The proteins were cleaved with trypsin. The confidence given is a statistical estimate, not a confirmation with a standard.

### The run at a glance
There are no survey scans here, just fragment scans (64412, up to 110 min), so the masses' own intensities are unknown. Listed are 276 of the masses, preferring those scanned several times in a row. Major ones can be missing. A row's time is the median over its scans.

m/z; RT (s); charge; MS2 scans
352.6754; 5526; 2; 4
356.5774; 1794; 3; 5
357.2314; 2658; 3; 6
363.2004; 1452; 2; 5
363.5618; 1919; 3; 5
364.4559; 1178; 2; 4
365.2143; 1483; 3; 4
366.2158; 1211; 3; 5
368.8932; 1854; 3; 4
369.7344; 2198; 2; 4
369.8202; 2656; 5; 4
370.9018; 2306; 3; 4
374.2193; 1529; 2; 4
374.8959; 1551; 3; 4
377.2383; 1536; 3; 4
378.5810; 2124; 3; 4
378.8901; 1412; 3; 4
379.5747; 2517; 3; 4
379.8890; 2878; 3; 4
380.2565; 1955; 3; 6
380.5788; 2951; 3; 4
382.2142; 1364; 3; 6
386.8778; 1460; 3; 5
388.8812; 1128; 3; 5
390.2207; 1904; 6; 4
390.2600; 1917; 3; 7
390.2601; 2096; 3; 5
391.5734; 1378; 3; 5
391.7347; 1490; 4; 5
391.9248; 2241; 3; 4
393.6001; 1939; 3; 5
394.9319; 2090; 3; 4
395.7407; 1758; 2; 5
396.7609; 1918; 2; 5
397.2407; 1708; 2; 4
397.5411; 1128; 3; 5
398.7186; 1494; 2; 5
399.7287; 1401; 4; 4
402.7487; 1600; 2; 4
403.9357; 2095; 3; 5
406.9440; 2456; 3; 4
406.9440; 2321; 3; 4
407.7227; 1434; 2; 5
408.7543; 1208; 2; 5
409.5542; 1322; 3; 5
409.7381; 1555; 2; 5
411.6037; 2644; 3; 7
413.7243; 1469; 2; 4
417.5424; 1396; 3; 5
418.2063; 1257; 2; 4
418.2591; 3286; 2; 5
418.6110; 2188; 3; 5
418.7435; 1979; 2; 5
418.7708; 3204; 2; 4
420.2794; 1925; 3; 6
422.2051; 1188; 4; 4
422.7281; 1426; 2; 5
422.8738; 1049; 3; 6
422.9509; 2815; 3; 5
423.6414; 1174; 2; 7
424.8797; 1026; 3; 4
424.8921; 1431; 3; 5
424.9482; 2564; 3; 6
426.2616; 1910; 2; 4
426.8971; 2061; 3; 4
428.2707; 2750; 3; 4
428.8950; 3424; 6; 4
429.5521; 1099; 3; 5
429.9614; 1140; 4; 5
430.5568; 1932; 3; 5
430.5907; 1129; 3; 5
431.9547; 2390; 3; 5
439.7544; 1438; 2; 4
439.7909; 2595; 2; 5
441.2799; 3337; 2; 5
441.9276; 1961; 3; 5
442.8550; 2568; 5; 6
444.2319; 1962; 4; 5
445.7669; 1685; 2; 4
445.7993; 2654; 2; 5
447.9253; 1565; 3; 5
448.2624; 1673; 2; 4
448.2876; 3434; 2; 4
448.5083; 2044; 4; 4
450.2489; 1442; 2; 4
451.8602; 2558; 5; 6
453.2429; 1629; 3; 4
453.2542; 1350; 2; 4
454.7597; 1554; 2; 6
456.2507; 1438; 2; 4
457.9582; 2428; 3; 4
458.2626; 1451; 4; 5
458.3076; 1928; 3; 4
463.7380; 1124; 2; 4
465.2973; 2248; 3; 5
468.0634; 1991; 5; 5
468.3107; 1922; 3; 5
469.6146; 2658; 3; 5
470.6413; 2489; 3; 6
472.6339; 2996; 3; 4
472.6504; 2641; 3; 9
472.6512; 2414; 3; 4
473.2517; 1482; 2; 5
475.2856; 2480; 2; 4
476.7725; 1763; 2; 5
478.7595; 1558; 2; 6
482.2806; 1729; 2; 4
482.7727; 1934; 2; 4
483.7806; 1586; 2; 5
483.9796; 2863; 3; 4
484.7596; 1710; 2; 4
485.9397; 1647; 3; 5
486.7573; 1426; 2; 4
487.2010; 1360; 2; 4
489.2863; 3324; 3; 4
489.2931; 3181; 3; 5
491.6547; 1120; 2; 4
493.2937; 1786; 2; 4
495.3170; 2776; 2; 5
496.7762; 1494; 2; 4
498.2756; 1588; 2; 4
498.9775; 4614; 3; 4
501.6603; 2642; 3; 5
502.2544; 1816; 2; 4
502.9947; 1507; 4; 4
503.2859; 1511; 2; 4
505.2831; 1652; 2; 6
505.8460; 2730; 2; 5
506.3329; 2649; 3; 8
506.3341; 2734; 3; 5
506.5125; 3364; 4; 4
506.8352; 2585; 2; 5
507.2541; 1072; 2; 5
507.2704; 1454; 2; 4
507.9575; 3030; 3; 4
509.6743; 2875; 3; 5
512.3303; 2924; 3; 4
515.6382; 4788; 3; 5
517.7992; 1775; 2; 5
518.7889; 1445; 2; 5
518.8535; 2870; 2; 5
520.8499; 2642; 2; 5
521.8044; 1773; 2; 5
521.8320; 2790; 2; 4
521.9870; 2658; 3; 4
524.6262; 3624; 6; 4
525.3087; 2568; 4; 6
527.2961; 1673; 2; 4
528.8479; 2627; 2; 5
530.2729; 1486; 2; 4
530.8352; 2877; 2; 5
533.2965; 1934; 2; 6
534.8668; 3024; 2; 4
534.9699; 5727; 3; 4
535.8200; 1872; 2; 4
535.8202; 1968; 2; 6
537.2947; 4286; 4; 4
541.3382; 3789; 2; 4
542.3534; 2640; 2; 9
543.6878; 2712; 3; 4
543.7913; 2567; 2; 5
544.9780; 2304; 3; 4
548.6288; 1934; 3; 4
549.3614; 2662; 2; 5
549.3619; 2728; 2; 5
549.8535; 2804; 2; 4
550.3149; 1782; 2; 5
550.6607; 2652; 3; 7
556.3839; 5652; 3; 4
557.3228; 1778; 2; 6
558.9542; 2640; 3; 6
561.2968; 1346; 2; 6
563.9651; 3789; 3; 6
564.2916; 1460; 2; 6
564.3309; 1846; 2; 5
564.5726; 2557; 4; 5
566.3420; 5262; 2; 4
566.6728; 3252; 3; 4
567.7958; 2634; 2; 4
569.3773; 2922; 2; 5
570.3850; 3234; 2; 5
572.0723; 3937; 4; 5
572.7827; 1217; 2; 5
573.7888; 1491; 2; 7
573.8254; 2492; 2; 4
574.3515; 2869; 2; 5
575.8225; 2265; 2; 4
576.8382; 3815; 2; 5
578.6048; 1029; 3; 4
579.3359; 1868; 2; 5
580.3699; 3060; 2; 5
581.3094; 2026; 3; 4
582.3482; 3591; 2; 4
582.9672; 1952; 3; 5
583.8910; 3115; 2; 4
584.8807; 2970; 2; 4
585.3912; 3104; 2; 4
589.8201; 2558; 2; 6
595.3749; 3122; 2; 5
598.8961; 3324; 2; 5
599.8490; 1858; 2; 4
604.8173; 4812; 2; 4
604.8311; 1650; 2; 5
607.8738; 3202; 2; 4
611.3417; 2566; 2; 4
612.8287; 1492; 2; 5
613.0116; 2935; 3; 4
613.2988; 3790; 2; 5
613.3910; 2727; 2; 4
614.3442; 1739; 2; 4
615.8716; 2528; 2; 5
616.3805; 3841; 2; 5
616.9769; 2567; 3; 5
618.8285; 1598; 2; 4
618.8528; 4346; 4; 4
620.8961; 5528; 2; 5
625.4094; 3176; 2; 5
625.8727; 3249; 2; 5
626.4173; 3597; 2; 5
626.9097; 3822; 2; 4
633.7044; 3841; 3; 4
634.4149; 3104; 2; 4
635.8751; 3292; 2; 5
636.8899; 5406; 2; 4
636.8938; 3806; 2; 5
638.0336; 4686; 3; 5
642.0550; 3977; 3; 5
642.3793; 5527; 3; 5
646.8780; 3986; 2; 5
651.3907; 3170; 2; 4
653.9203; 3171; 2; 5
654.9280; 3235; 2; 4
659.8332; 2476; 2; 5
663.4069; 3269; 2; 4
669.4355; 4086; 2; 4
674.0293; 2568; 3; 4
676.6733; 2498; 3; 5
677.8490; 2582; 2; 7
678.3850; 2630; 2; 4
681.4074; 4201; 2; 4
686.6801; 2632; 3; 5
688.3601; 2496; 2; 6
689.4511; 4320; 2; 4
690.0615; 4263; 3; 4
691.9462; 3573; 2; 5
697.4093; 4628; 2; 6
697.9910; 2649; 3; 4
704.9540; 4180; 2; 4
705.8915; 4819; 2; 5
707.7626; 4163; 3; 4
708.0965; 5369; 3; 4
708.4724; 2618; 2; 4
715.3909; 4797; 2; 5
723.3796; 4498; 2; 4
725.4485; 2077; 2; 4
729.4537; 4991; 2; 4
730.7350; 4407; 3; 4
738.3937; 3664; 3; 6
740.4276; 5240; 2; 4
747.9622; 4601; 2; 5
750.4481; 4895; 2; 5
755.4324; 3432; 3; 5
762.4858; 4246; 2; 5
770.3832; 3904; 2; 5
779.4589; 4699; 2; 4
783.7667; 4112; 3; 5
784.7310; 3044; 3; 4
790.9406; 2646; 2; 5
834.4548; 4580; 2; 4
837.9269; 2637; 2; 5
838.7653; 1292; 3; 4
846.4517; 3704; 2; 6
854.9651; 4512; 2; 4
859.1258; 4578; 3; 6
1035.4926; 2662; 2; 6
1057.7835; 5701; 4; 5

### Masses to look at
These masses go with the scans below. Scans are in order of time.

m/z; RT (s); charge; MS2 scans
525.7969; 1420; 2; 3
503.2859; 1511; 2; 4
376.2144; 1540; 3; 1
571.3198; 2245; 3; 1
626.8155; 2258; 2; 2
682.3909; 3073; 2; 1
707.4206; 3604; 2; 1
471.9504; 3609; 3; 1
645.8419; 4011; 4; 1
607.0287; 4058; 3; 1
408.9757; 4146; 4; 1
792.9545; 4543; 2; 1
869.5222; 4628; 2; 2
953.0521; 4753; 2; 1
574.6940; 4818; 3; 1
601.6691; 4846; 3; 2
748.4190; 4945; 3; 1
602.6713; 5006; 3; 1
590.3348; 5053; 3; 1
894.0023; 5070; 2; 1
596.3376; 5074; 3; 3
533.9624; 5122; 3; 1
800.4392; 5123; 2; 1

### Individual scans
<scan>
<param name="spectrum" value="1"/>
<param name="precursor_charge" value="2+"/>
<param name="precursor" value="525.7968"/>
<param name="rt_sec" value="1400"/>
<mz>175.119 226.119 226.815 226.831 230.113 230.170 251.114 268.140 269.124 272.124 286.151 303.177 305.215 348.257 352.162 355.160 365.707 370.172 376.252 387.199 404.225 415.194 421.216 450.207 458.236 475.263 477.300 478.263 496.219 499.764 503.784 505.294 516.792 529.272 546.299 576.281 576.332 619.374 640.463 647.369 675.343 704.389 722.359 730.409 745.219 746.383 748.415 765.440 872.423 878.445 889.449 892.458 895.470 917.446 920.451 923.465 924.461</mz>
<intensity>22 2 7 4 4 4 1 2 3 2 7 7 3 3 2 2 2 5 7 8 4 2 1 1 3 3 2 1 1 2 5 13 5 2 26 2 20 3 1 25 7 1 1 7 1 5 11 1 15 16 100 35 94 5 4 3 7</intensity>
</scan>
Fragment matches:
175.119  y1
303.177  y2
404.225  y3
475.263  y4
546.299  y5
675.343  y6
376.252  b1
505.294  b2
576.332  b3
647.369  b4
748.415  b5
286.151  y2-NH3
387.199  y3-NH3
458.236  y4-NH3
529.272  y5-NH3
730.409  b5-H2O
348.257  a1
477.300  a2
619.374  a4
516.792  p-H2O^2+
272.124  EAA internal
305.215  cleaved tag
Putative peptide: (tmtpro)-AEAATQR, very high

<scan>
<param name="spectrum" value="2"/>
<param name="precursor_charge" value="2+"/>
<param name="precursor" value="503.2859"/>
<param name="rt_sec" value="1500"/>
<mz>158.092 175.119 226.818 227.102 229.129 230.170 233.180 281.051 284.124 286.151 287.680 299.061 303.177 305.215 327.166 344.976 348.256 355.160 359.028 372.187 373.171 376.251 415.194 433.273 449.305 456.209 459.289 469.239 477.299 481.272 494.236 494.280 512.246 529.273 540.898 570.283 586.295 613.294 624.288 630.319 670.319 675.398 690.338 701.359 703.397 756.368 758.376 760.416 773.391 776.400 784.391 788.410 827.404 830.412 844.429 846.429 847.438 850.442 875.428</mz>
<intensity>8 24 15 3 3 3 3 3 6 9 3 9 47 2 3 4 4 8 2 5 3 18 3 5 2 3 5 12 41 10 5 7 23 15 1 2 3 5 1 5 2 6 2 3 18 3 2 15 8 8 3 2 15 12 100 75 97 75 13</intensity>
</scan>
Fragment matches:
175.119  y1
303.177  y3
529.273  y5
630.319  y6
376.251  b1
477.299  b2
703.397  b4
760.416  b5
158.092  y1-NH3
229.129  y2-NH3
286.151  y3-NH3
415.194  y4-NH3
512.246  y5-NH3
613.294  y6-NH3
459.289  b2-H2O
348.256  a1
449.305  a2
675.398  a4
494.280  p-H2O^2+
284.124  PEG internal
355.160  PEGA internal
305.215  cleaved tag
Putative peptide: (tmtpro)-ATPEGAR, high

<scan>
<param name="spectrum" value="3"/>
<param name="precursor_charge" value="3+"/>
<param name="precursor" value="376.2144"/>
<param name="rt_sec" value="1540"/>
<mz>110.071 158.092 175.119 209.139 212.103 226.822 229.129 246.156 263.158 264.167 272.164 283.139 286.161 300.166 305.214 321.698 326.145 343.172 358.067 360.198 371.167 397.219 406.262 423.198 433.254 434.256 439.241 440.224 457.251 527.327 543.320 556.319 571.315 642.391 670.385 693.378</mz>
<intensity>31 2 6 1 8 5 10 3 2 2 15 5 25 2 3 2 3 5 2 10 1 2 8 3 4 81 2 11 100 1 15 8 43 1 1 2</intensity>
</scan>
Fragment matches:
175.119  y1
246.156  y2
360.198  y3
457.251  y4
229.129  y4^2+
556.319  y5
693.378  y6
434.256  b1
571.315  b2
286.161  b2^2+
670.385  b3
158.092  y1-NH3
343.172  y3-NH3
439.241  y4-H2O
440.224  y4-NH3
406.262  a1
543.320  a2
642.391  a3
212.103  PN internal
283.139  PNA internal
110.071  Imm-H
305.214  cleaved tag
Putative peptide: (tmtpro)-EHVPNAR, very high

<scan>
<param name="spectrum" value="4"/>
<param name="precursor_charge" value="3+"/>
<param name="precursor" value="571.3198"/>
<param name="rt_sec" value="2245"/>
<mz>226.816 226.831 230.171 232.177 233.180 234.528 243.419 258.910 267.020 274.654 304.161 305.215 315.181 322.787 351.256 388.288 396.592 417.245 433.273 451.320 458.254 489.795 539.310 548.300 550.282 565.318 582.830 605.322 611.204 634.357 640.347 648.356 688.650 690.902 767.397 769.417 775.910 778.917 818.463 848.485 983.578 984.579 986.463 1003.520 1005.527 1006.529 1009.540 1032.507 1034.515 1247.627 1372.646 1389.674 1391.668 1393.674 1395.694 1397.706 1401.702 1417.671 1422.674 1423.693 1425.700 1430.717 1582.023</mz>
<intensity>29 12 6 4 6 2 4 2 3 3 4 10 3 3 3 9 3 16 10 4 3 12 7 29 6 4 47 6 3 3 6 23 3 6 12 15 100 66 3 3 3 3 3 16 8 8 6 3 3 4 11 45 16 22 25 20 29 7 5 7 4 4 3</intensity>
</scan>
Fragment matches:
304.161  y2
417.245  y3
489.795  y5^2+
582.830  y7^2+
640.347  y8^2+
433.273  b1
548.300  b2
605.322  b3
648.356  b6^2+
769.417  b8^2+
565.318  p-H2O^3+
305.215  cleaved tag
Putative peptide: (tmtpro)-QDGEK(tmtpro)ELER, very high

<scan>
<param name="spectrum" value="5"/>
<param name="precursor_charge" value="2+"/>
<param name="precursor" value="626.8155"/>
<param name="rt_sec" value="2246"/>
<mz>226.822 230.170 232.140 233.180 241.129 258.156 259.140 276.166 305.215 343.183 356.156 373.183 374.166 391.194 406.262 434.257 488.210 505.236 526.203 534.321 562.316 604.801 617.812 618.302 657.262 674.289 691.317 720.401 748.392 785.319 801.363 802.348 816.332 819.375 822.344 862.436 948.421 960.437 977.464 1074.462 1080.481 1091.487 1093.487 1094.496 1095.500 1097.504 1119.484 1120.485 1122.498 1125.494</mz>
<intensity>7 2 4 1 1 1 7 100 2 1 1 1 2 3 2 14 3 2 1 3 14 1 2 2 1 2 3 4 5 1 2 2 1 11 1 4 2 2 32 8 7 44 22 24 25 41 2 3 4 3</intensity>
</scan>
Fragment matches:
276.166  y2
391.194  y3
505.236  y4
691.317  y5
819.375  y6
434.257  b1
562.316  b2
748.392  b3
862.436  b4
977.464  b5
258.156  y2-H2O
259.140  y2-NH3
373.183  y3-H2O
374.166  y3-NH3
488.210  y4-NH3
674.289  y5-NH3
801.363  y6-H2O
802.348  y6-NH3
960.437  b5-NH3
406.262  a1
534.321  a2
720.401  a3
617.812  p-H2O^2+
618.302  p-NH3^2+
305.215  cleaved tag
Putative peptide: (tmtpro)-EQWNDTR, very high

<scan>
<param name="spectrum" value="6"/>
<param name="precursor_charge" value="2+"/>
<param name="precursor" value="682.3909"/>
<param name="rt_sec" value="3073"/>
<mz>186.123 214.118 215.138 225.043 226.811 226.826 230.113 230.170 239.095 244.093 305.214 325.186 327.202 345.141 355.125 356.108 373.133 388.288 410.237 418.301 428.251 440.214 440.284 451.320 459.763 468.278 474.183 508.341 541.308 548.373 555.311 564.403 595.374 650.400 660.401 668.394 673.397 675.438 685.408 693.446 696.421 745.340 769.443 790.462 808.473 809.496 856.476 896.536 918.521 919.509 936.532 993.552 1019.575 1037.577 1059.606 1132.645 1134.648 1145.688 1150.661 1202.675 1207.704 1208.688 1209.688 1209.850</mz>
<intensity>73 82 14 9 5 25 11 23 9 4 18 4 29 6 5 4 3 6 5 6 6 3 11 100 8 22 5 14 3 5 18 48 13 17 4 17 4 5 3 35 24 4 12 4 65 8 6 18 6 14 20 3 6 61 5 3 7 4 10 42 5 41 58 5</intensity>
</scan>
Fragment matches:
451.320  y1
564.403  y2
693.446  y3
808.473  y4
936.532  y5
1037.577  y6
1150.661  y7
214.118  b2
327.202  b3
428.251  b4
675.438  y3-H2O
790.462  y4-H2O
918.521  y5-H2O
919.509  y5-NH3
459.763  y5-H2O^2+
1019.575  y6-H2O
1132.645  y7-H2O
410.237  b4-H2O
186.123  a2
215.138  IT internal
230.113  TQ internal
244.093  QD internal
345.141  TQD internal
355.125  QDE-H2O internal
373.133  QDE internal
474.183  TQDE internal
305.214  cleaved tag
Putative peptide: NVITQDELK(tmtpro), very high

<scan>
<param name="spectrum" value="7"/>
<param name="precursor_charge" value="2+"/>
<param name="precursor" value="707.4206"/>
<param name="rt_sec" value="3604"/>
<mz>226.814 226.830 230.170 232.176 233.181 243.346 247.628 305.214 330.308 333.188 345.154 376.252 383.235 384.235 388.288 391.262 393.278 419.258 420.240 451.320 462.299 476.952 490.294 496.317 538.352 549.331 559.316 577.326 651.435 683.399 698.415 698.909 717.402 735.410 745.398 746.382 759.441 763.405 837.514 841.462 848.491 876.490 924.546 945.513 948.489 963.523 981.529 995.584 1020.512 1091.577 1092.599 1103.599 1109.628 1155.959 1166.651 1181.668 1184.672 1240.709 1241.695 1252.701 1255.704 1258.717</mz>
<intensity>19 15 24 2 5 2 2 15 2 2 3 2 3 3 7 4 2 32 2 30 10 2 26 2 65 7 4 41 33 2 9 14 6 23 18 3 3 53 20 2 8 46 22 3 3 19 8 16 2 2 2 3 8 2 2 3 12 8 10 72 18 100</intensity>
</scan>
Fragment matches:
451.320  y1
538.352  y2
651.435  y3
837.514  y4
924.546  y5
995.584  y6
419.258  b1
490.294  b2
577.326  b3
763.405  b4
876.490  b5
963.523  b6
559.316  b3-H2O
745.398  b4-H2O
746.382  b4-NH3
945.513  b6-H2O
391.262  a1
462.299  a2
549.331  a3
735.410  a4
848.491  a5
698.415  p-H2O^2+
698.909  p-NH3^2+
345.154  ASW internal
305.214  cleaved tag
Putative peptide: (tmtpro)-NASWISK(tmtpro), very high

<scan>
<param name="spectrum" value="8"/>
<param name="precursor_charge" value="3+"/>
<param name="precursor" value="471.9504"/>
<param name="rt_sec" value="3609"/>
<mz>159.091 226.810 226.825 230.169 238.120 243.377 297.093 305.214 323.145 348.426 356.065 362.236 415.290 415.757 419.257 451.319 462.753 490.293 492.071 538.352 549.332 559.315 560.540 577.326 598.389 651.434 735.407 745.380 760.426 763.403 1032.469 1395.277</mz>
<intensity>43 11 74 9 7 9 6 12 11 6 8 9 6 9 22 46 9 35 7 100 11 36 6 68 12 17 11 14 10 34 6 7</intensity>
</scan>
Same neutral mass as scan 7, at another charge and at about the same time. Recurring here: that scan's b1, b2, b3, b4, y1, y2 and y3.
Fragment matches:
451.319  y1
538.352  y2
651.434  y3
419.257  b1
490.293  b2
577.326  b3
763.403  b4
559.315  b3-H2O
549.332  a3
735.407  a4
159.091  Imm-W
305.214  cleaved tag
Putative peptide: (tmtpro)-NASWISK(tmtpro), very high

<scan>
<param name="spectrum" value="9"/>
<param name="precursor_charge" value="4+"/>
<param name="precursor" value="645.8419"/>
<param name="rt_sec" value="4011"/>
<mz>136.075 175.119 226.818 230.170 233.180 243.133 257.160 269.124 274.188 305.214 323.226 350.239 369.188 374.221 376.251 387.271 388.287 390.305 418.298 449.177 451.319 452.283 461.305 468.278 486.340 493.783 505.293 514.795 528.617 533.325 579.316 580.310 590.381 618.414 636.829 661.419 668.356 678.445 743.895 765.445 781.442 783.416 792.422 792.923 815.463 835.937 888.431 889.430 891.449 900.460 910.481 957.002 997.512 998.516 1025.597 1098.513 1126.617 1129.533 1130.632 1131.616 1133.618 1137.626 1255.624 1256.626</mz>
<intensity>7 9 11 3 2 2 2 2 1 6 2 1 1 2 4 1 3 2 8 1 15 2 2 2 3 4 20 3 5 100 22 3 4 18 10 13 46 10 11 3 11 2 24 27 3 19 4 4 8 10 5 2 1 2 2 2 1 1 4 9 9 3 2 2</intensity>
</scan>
Fragment matches:
175.119  y1
274.188  y2
387.271  y3
486.340  y4
514.795  y8^2+
579.316  y9^2+
636.829  y10^2+
743.895  y12^2+
792.422  y13^2+
528.617  y13^3+
835.937  y14^2+
900.460  y15^2+
957.002  y16^2+
376.251  b1
505.293  b2
668.356  b3
781.442  b4
910.481  b5
997.512  b6
257.160  y2-NH3
1255.624  y10-NH3
783.416  y13-H2O^2+
891.449  y15-H2O^2+
243.133  LE internal
136.075  Imm-Y
305.214  cleaved tag
792.923  y13^2+ M+1
998.516  b6 M+1
1256.626  y10-NH3 M+1
Putative peptide: (tmtpro)-AEYLESPTIDEREQEVLVR, very high

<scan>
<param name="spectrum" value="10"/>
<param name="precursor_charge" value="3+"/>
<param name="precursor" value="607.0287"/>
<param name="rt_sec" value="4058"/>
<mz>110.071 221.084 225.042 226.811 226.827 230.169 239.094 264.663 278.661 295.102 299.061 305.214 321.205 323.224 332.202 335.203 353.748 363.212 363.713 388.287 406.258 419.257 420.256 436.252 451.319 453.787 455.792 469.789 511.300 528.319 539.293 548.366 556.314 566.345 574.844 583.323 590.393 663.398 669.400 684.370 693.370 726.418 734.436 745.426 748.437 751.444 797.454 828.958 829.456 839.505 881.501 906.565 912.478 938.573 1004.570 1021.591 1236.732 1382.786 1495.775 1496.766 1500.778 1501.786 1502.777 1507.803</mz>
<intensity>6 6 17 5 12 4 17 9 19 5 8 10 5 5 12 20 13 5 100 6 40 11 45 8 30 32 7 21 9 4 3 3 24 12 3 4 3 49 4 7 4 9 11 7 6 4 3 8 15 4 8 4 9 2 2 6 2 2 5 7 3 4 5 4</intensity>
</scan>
Fragment matches:
451.319  y1
566.345  y2
663.398  y3
332.202  y3^2+
734.436  y4
881.501  y5
419.257  b1
556.314  b2
278.661  b2^2+
669.400  b3
335.203  b3^2+
726.418  b4
363.713  b4^2+
839.505  b5
420.256  b5^2+
938.573  b6
469.789  b6^2+
539.293  b2-NH3
528.319  a2
110.071  Imm-H
305.214  cleaved tag
Putative peptide: (tmtpro)-NHLGIVFAPDK(tmtpro), very high

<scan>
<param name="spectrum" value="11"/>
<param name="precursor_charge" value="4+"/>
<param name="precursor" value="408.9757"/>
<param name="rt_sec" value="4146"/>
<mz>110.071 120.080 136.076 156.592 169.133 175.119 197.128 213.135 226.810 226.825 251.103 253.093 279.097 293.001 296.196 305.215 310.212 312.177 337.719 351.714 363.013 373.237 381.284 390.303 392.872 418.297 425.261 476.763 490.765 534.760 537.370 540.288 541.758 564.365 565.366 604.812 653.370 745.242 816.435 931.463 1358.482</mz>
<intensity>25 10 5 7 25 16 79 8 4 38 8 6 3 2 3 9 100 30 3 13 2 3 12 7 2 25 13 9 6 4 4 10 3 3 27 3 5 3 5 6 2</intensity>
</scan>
Fragment matches:
175.119  y1
312.177  y2
156.592  y2^2+
425.261  y3
213.135  y3^2+
540.288  y4
653.370  y5
816.435  y6
931.463  y7
534.760  y8^2+
418.297  b1
565.366  b2
351.714  b3^2+
490.765  b5^2+
604.812  b7^2+
390.303  a1
537.370  a2
251.103  DY-CO internal
253.093  HD internal
279.097  DY internal
110.071  Imm-H
120.080  Imm-F
136.076  Imm-Y
305.215  cleaved tag
Putative peptide: (tmtpro)-LFHDYLDLHR, very high

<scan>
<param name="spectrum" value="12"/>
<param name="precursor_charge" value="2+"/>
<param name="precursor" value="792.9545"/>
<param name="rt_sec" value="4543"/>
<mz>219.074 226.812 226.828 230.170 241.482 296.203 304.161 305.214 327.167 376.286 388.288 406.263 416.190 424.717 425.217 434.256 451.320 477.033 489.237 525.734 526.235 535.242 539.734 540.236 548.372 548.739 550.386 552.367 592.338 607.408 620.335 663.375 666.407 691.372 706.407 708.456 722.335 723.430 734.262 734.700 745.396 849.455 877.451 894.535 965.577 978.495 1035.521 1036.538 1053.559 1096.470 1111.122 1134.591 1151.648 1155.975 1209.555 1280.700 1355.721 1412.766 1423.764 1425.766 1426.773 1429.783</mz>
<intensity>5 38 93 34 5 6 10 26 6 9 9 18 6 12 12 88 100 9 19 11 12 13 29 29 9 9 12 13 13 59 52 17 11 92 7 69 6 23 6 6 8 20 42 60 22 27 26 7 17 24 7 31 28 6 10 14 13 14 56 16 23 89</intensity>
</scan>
Fragment matches:
451.320  y1
550.386  y2
607.408  y3
708.456  y4
894.535  y5
965.577  y6
1151.648  y7
434.256  b1
620.335  b2
691.372  b3
877.451  b4
978.495  b5
1035.521  b6
1134.591  b7
406.263  a1
592.338  a2
663.375  a3
849.455  a4
416.190  AWTG internal
305.214  cleaved tag
Putative peptide: (tmtpro)-EWAWTGVK(tmtpro), very high

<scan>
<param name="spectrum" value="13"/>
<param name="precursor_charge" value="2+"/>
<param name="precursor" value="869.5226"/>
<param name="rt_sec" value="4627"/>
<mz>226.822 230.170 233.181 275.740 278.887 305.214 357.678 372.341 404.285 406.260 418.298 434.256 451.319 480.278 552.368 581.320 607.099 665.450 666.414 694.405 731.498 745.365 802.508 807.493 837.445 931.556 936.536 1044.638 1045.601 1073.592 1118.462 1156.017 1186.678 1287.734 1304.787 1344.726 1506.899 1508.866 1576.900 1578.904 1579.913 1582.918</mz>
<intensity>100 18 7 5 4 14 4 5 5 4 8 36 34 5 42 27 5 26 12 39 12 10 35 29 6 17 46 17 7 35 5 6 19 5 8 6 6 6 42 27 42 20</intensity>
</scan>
Fragment matches:
451.319  y1
552.368  y2
665.450  y3
802.508  y4
931.556  y5
1044.638  y6
1304.787  y8
434.256  b1
581.320  b2
694.405  b3
807.493  b4
936.536  b5
1073.592  b6
1186.678  b7
1287.734  b8
406.260  a1
666.414  a3
1045.601  a6
305.214  cleaved tag
Putative peptide: (tmtpro)-EFILEHLTK(tmtpro), very high

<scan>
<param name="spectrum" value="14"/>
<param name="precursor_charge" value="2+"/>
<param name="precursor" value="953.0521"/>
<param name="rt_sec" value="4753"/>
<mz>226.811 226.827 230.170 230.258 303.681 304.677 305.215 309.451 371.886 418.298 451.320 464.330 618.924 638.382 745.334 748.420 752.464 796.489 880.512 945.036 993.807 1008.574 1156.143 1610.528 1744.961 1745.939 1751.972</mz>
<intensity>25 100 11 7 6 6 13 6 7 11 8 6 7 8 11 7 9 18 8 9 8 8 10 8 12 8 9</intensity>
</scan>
Fragment matches:
451.320  y1
796.489  y4
418.298  b1
638.382  b3
880.512  b5
1008.574  b6
305.215  cleaved tag
Putative peptide: (tmtpro)-LGYLEQTPTFK(tmtpro), very high

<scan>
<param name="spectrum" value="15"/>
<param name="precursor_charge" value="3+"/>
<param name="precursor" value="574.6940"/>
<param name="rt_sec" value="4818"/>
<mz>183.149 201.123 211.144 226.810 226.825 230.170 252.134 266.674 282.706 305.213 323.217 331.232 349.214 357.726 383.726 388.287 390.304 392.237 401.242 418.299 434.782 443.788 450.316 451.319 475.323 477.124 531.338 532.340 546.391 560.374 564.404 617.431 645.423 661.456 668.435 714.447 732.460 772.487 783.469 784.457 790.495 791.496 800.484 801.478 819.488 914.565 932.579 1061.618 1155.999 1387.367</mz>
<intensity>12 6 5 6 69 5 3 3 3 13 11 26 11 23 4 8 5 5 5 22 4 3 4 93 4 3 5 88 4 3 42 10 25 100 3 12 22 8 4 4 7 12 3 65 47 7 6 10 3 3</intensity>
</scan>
Fragment matches:
451.319  y1
564.404  y2
282.706  y2^2+
661.456  y3
331.232  y3^2+
790.495  y4
418.299  b1
532.340  b2
645.423  b3
732.460  b4
819.488  b5
932.579  b6
1061.618  b7
546.391  y2-H2O
772.487  y4-H2O
714.447  b4-H2O
801.478  b5-H2O
914.565  b6-H2O
390.304  a1
617.431  a3
791.496  a5
183.149  PL-CO internal
201.123  IS internal
211.144  PL internal
401.242  ISSI internal
305.213  cleaved tag
Putative peptide: (tmtpro)-INISSIEPLK(tmtpro), very high

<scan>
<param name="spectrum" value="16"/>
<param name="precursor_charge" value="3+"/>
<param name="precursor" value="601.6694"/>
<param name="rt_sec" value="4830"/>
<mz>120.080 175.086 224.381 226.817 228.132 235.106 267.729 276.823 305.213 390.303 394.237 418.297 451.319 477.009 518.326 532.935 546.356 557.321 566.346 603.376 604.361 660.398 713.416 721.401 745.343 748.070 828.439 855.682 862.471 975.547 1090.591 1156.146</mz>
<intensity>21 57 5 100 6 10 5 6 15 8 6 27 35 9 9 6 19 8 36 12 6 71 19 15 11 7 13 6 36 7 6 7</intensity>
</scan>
Fragment matches:
451.319  y1
566.346  y2
713.416  y3
828.439  y4
418.297  b1
546.356  b2
603.376  b3
660.398  b4
862.471  b5
975.547  b6
1090.591  b7
390.303  a1
120.080  Imm-F
305.213  cleaved tag
Putative peptide: (tmtpro)-IQGGW(ox)LDFDK(tmtpro), high

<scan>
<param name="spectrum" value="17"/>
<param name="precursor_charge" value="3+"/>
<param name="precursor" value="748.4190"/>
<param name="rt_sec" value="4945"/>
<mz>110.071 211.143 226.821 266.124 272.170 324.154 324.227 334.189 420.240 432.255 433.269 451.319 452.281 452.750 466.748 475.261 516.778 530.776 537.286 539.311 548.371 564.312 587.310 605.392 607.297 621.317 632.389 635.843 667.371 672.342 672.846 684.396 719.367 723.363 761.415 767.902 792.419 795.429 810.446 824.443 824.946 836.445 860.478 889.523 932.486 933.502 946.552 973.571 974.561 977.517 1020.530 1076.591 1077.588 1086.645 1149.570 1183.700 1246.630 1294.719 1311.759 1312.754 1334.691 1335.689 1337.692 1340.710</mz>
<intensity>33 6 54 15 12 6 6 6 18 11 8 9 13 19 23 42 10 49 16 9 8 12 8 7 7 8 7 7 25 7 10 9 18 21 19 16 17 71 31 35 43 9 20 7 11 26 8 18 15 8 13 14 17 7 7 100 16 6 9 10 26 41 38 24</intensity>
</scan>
Fragment matches:
432.255  y4
761.415  y7
860.478  y8
973.571  y9
1086.645  y10
1183.700  y11
1311.759  y12
452.281  b1
539.311  b2
667.371  b3
795.429  b4
932.486  b5
466.748  b5^2+
530.776  b6^2+
635.843  b8^2+
324.227  PLL internal
110.071  Imm-H
1312.754  y12 M+1
Putative peptide: (tmtpro)-FSQQHQPLLVSLESLGR, very high
Probably mixed in: (tmtpro)-GAMLDVFNREPLPPESPLWQHPR, 4+, precursor 748.39. Ions: y2 272.170, b2 433.269, y4 537.286, b3 564.312, y5 723.363, b5 792.419, y6 836.445, y7 933.502, y8 1020.530, y9 1149.570, y10 1246.630

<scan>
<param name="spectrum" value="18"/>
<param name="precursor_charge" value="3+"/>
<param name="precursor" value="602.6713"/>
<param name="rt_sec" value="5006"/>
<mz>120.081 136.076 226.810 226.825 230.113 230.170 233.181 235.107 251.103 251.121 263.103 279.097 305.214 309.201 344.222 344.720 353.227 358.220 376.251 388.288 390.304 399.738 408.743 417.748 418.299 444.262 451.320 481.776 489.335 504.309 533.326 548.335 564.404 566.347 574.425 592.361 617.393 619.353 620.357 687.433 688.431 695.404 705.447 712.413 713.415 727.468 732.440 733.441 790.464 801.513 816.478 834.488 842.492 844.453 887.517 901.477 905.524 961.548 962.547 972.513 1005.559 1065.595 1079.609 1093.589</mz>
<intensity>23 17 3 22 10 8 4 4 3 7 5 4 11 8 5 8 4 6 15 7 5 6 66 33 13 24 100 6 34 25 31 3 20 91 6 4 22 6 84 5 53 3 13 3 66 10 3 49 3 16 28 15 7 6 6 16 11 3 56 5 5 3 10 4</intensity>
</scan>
Fragment matches:
451.320  y1
566.347  y2
713.415  y3
844.453  y4
901.477  y5
972.513  y6
418.299  b1
533.326  b2
620.357  b3
733.441  b4
834.488  b5
905.524  b6
962.547  b7
1093.589  b8
548.335  y2-H2O
695.404  y3-H2O
816.478  b5-H2O
887.517  b6-H2O
390.304  a1
592.361  a3
705.447  a4
1065.595  a8
230.113  TAG internal
235.107  FD-CO internal
263.103  FD internal
120.081  Imm-F
305.214  cleaved tag
Putative peptide: (tmtpro)-IDSITAGMFDK(tmtpro), moderate; (tmtpro)-LDSITAGMFDK(tmtpro), very low
Probably mixed in: (tmtpro)-AQLAIYDYIK(tmtpro), 3+, precursor 602.69. Ions: b2 504.309, y2 564.404, b3 617.393, b4 688.431, y3 727.468, b5 801.513, y4 842.492, y5 1005.559, b7 1079.609

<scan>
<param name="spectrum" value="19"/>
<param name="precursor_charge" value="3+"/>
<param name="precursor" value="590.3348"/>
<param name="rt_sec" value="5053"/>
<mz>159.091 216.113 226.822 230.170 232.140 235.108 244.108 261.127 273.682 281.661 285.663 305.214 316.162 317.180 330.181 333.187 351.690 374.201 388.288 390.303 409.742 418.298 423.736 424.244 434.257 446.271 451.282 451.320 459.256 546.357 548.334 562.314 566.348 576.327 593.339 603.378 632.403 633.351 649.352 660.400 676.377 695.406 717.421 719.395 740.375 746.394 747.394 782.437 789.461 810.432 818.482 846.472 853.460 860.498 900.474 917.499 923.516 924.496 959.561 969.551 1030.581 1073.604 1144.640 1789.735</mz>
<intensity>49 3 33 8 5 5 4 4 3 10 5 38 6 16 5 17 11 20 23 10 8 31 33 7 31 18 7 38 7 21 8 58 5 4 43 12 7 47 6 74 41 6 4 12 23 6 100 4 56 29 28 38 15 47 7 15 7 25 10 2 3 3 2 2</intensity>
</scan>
Fragment matches:
451.320  y1
566.348  y2
810.432  y4
923.516  y5
418.298  b1
546.357  b2
603.378  b3
660.400  b4
846.472  b5
959.561  b6
548.334  y2-H2O
695.406  y3-H2O
390.303  a1
632.403  a4
818.482  a5
159.091  Imm-W
305.214  cleaved tag
Putative peptide: (tmtpro)-IQGGWLD(-h2o)FDK(tmtpro), low; (tmtpro)-IQGGWLDFD(-h2o)K(tmtpro), low

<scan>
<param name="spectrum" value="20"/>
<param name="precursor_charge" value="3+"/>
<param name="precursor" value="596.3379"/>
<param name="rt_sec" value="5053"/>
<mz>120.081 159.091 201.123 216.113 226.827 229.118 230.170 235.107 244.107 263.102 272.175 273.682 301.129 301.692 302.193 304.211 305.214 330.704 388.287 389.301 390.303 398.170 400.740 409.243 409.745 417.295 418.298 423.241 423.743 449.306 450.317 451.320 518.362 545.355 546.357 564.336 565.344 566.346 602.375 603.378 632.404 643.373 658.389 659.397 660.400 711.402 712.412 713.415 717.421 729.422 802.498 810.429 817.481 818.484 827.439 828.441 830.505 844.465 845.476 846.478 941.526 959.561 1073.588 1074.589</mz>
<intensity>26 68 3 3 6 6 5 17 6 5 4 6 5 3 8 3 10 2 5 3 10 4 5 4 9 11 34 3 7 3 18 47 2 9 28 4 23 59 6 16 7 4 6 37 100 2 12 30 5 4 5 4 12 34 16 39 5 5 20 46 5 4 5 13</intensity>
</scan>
Relative to scan 16, the neutral mass is about 15.99 Da lighter. Shared peaks include that scan's b1, b2, b3, b4, y1, y2, y3 and y4. Moved by the same mass: that scan's b5 to 846.478, b6 to 959.561, b7 to 1074.589.
Fragment matches:
451.320  y1
566.346  y2
713.415  y3
828.441  y4
941.526  y5
418.298  b1
546.357  b2
603.378  b3
660.400  b4
846.478  b5
959.561  b6
1074.589  b7
810.429  y4-H2O
643.373  b4-NH3
390.303  a1
518.362  a2
632.404  a4
818.484  a5
201.123  LD-CO internal
216.113  GW-CO internal
229.118  LD internal
235.107  DF-CO internal
244.107  GW internal
263.102  DF internal
301.129  GGW internal
120.081  Imm-F
159.091  Imm-W
305.214  cleaved tag
Putative peptide: (tmtpro)-IQGGWLDFDK(tmtpro), very high

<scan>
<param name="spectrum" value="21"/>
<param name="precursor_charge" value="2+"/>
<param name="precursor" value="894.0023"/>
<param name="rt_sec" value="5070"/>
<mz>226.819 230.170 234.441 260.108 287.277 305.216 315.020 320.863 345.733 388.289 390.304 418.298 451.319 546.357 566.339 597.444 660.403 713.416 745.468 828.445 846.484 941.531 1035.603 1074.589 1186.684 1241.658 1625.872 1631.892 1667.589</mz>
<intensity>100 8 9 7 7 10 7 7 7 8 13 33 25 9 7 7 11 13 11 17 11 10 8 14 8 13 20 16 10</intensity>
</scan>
The same neutral mass as scan 20, in a different charge state and at about the same time. Recurring here: scan 20's b4, b5, b7, y1, y2, y3, y4 and y5.
Fragment matches:
451.319  y1
566.339  y2
713.416  y3
828.445  y4
941.531  y5
1241.658  y8
418.298  b1
546.357  b2
660.403  b4
846.484  b5
1074.589  b7
390.304  a1
305.216  cleaved tag
Putative peptide: (tmtpro)-IQGGWLDFDK(tmtpro), very high

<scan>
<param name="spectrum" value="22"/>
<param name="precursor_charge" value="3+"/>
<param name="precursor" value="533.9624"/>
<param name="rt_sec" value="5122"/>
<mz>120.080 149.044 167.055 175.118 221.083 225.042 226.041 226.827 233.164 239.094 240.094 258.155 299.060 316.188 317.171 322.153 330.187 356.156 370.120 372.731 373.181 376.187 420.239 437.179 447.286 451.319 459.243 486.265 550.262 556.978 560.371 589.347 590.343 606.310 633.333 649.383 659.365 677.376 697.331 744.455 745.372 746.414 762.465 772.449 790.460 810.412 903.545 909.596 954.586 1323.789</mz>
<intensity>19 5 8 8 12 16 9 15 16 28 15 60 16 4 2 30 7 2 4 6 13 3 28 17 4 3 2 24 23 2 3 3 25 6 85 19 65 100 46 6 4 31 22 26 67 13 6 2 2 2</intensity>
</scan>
Fragment matches:
175.118  y1
322.153  y2
437.179  y3
550.262  y4
697.331  y5
810.412  y6
420.239  b1
590.343  b3
677.376  b4
790.460  b5
903.545  b6
258.155  y2-CH4SO
373.181  y3-CH4SO
486.265  y4-CH4SO
633.333  y5-CH4SO
746.414  y6-CH4SO
659.365  b4-H2O
772.449  b5-H2O
649.383  a4
762.465  a5
376.187  FID internal
120.080  Imm-F
Putative peptide: (tmtpro)-DLGSLIFIDM(ox)R, very high

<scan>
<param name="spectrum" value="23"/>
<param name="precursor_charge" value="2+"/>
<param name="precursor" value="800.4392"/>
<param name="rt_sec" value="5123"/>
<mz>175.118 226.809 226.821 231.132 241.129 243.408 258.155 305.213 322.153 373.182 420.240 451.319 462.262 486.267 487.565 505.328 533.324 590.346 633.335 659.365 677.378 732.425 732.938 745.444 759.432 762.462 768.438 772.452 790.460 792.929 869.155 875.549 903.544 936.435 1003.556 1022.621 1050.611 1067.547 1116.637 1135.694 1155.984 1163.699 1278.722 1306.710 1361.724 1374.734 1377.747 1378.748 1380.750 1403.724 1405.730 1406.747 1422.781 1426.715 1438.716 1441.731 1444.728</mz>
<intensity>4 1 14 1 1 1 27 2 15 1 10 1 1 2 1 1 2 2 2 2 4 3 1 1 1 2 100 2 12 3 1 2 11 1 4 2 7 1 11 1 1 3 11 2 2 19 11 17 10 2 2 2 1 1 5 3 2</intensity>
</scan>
The same neutral mass as scan 22, at another charge and at about the same time. Recurring here: scan 22's b1, b3, b4, b5, b6, y1 and y2.
Fragment matches:
175.118  y1
322.153  y2
1067.547  y9
420.240  b1
533.324  b2
590.346  b3
677.378  b4
790.460  b5
903.544  b6
1050.611  b7
1163.699  b8
1278.722  b9
258.155  y2-CH4SO
373.182  y3-CH4SO
486.267  y4-CH4SO
633.335  y5-CH4SO
1003.556  y9-CH4SO
1116.637  y10-CH4SO
659.365  b4-H2O
772.452  b5-H2O
505.328  a2
762.462  a5
875.549  a6
1022.621  a7
1135.694  a8
768.438  p-CH4SO^2+
305.213  cleaved tag
Putative peptide: (tmtpro)-DLGSLIFIDM(ox)R, very high

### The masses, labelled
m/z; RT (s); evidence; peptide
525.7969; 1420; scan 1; (tmtpro)-AEAATQR
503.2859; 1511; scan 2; (tmtpro)-ATPEGAR
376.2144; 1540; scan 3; (tmtpro)-EHVPNAR
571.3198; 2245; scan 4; (tmtpro)-QDGEK(tmtpro)ELER
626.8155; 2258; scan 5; (tmtpro)-EQWNDTR
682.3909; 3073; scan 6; NVITQDELK(tmtpro)
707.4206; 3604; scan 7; (tmtpro)-NASWISK(tmtpro)
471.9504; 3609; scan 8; (tmtpro)-NASWISK(tmtpro)
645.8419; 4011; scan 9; (tmtpro)-AEYLESPTIDEREQEVLVR
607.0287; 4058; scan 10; (tmtpro)-NHLGIVFAPDK(tmtpro)
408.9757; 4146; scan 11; (tmtpro)-LFHDYLDLHR
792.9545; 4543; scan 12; (tmtpro)-EWAWTGVK(tmtpro)
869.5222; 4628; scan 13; (tmtpro)-EFILEHLTK(tmtpro)
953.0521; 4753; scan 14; (tmtpro)-LGYLEQTPTFK(tmtpro)
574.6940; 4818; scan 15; (tmtpro)-INISSIEPLK(tmtpro)
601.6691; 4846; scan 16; (tmtpro)-IQGGW(ox)LDFDK(tmtpro)
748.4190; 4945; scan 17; (tmtpro)-FSQQHQPLLVSLESLGR
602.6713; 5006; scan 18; (tmtpro)-IDSITAGMFDK(tmtpro) (I or L uncertain)
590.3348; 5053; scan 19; (tmtpro)-IQGGWLD(-h2o)FDK(tmtpro) (site uncertain)
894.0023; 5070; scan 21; (tmtpro)-IQGGWLDFDK(tmtpro)
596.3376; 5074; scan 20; (tmtpro)-IQGGWLDFDK(tmtpro)
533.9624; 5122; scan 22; (tmtpro)-DLGSLIFIDM(ox)R
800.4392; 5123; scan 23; (tmtpro)-DLGSLIFIDM(ox)R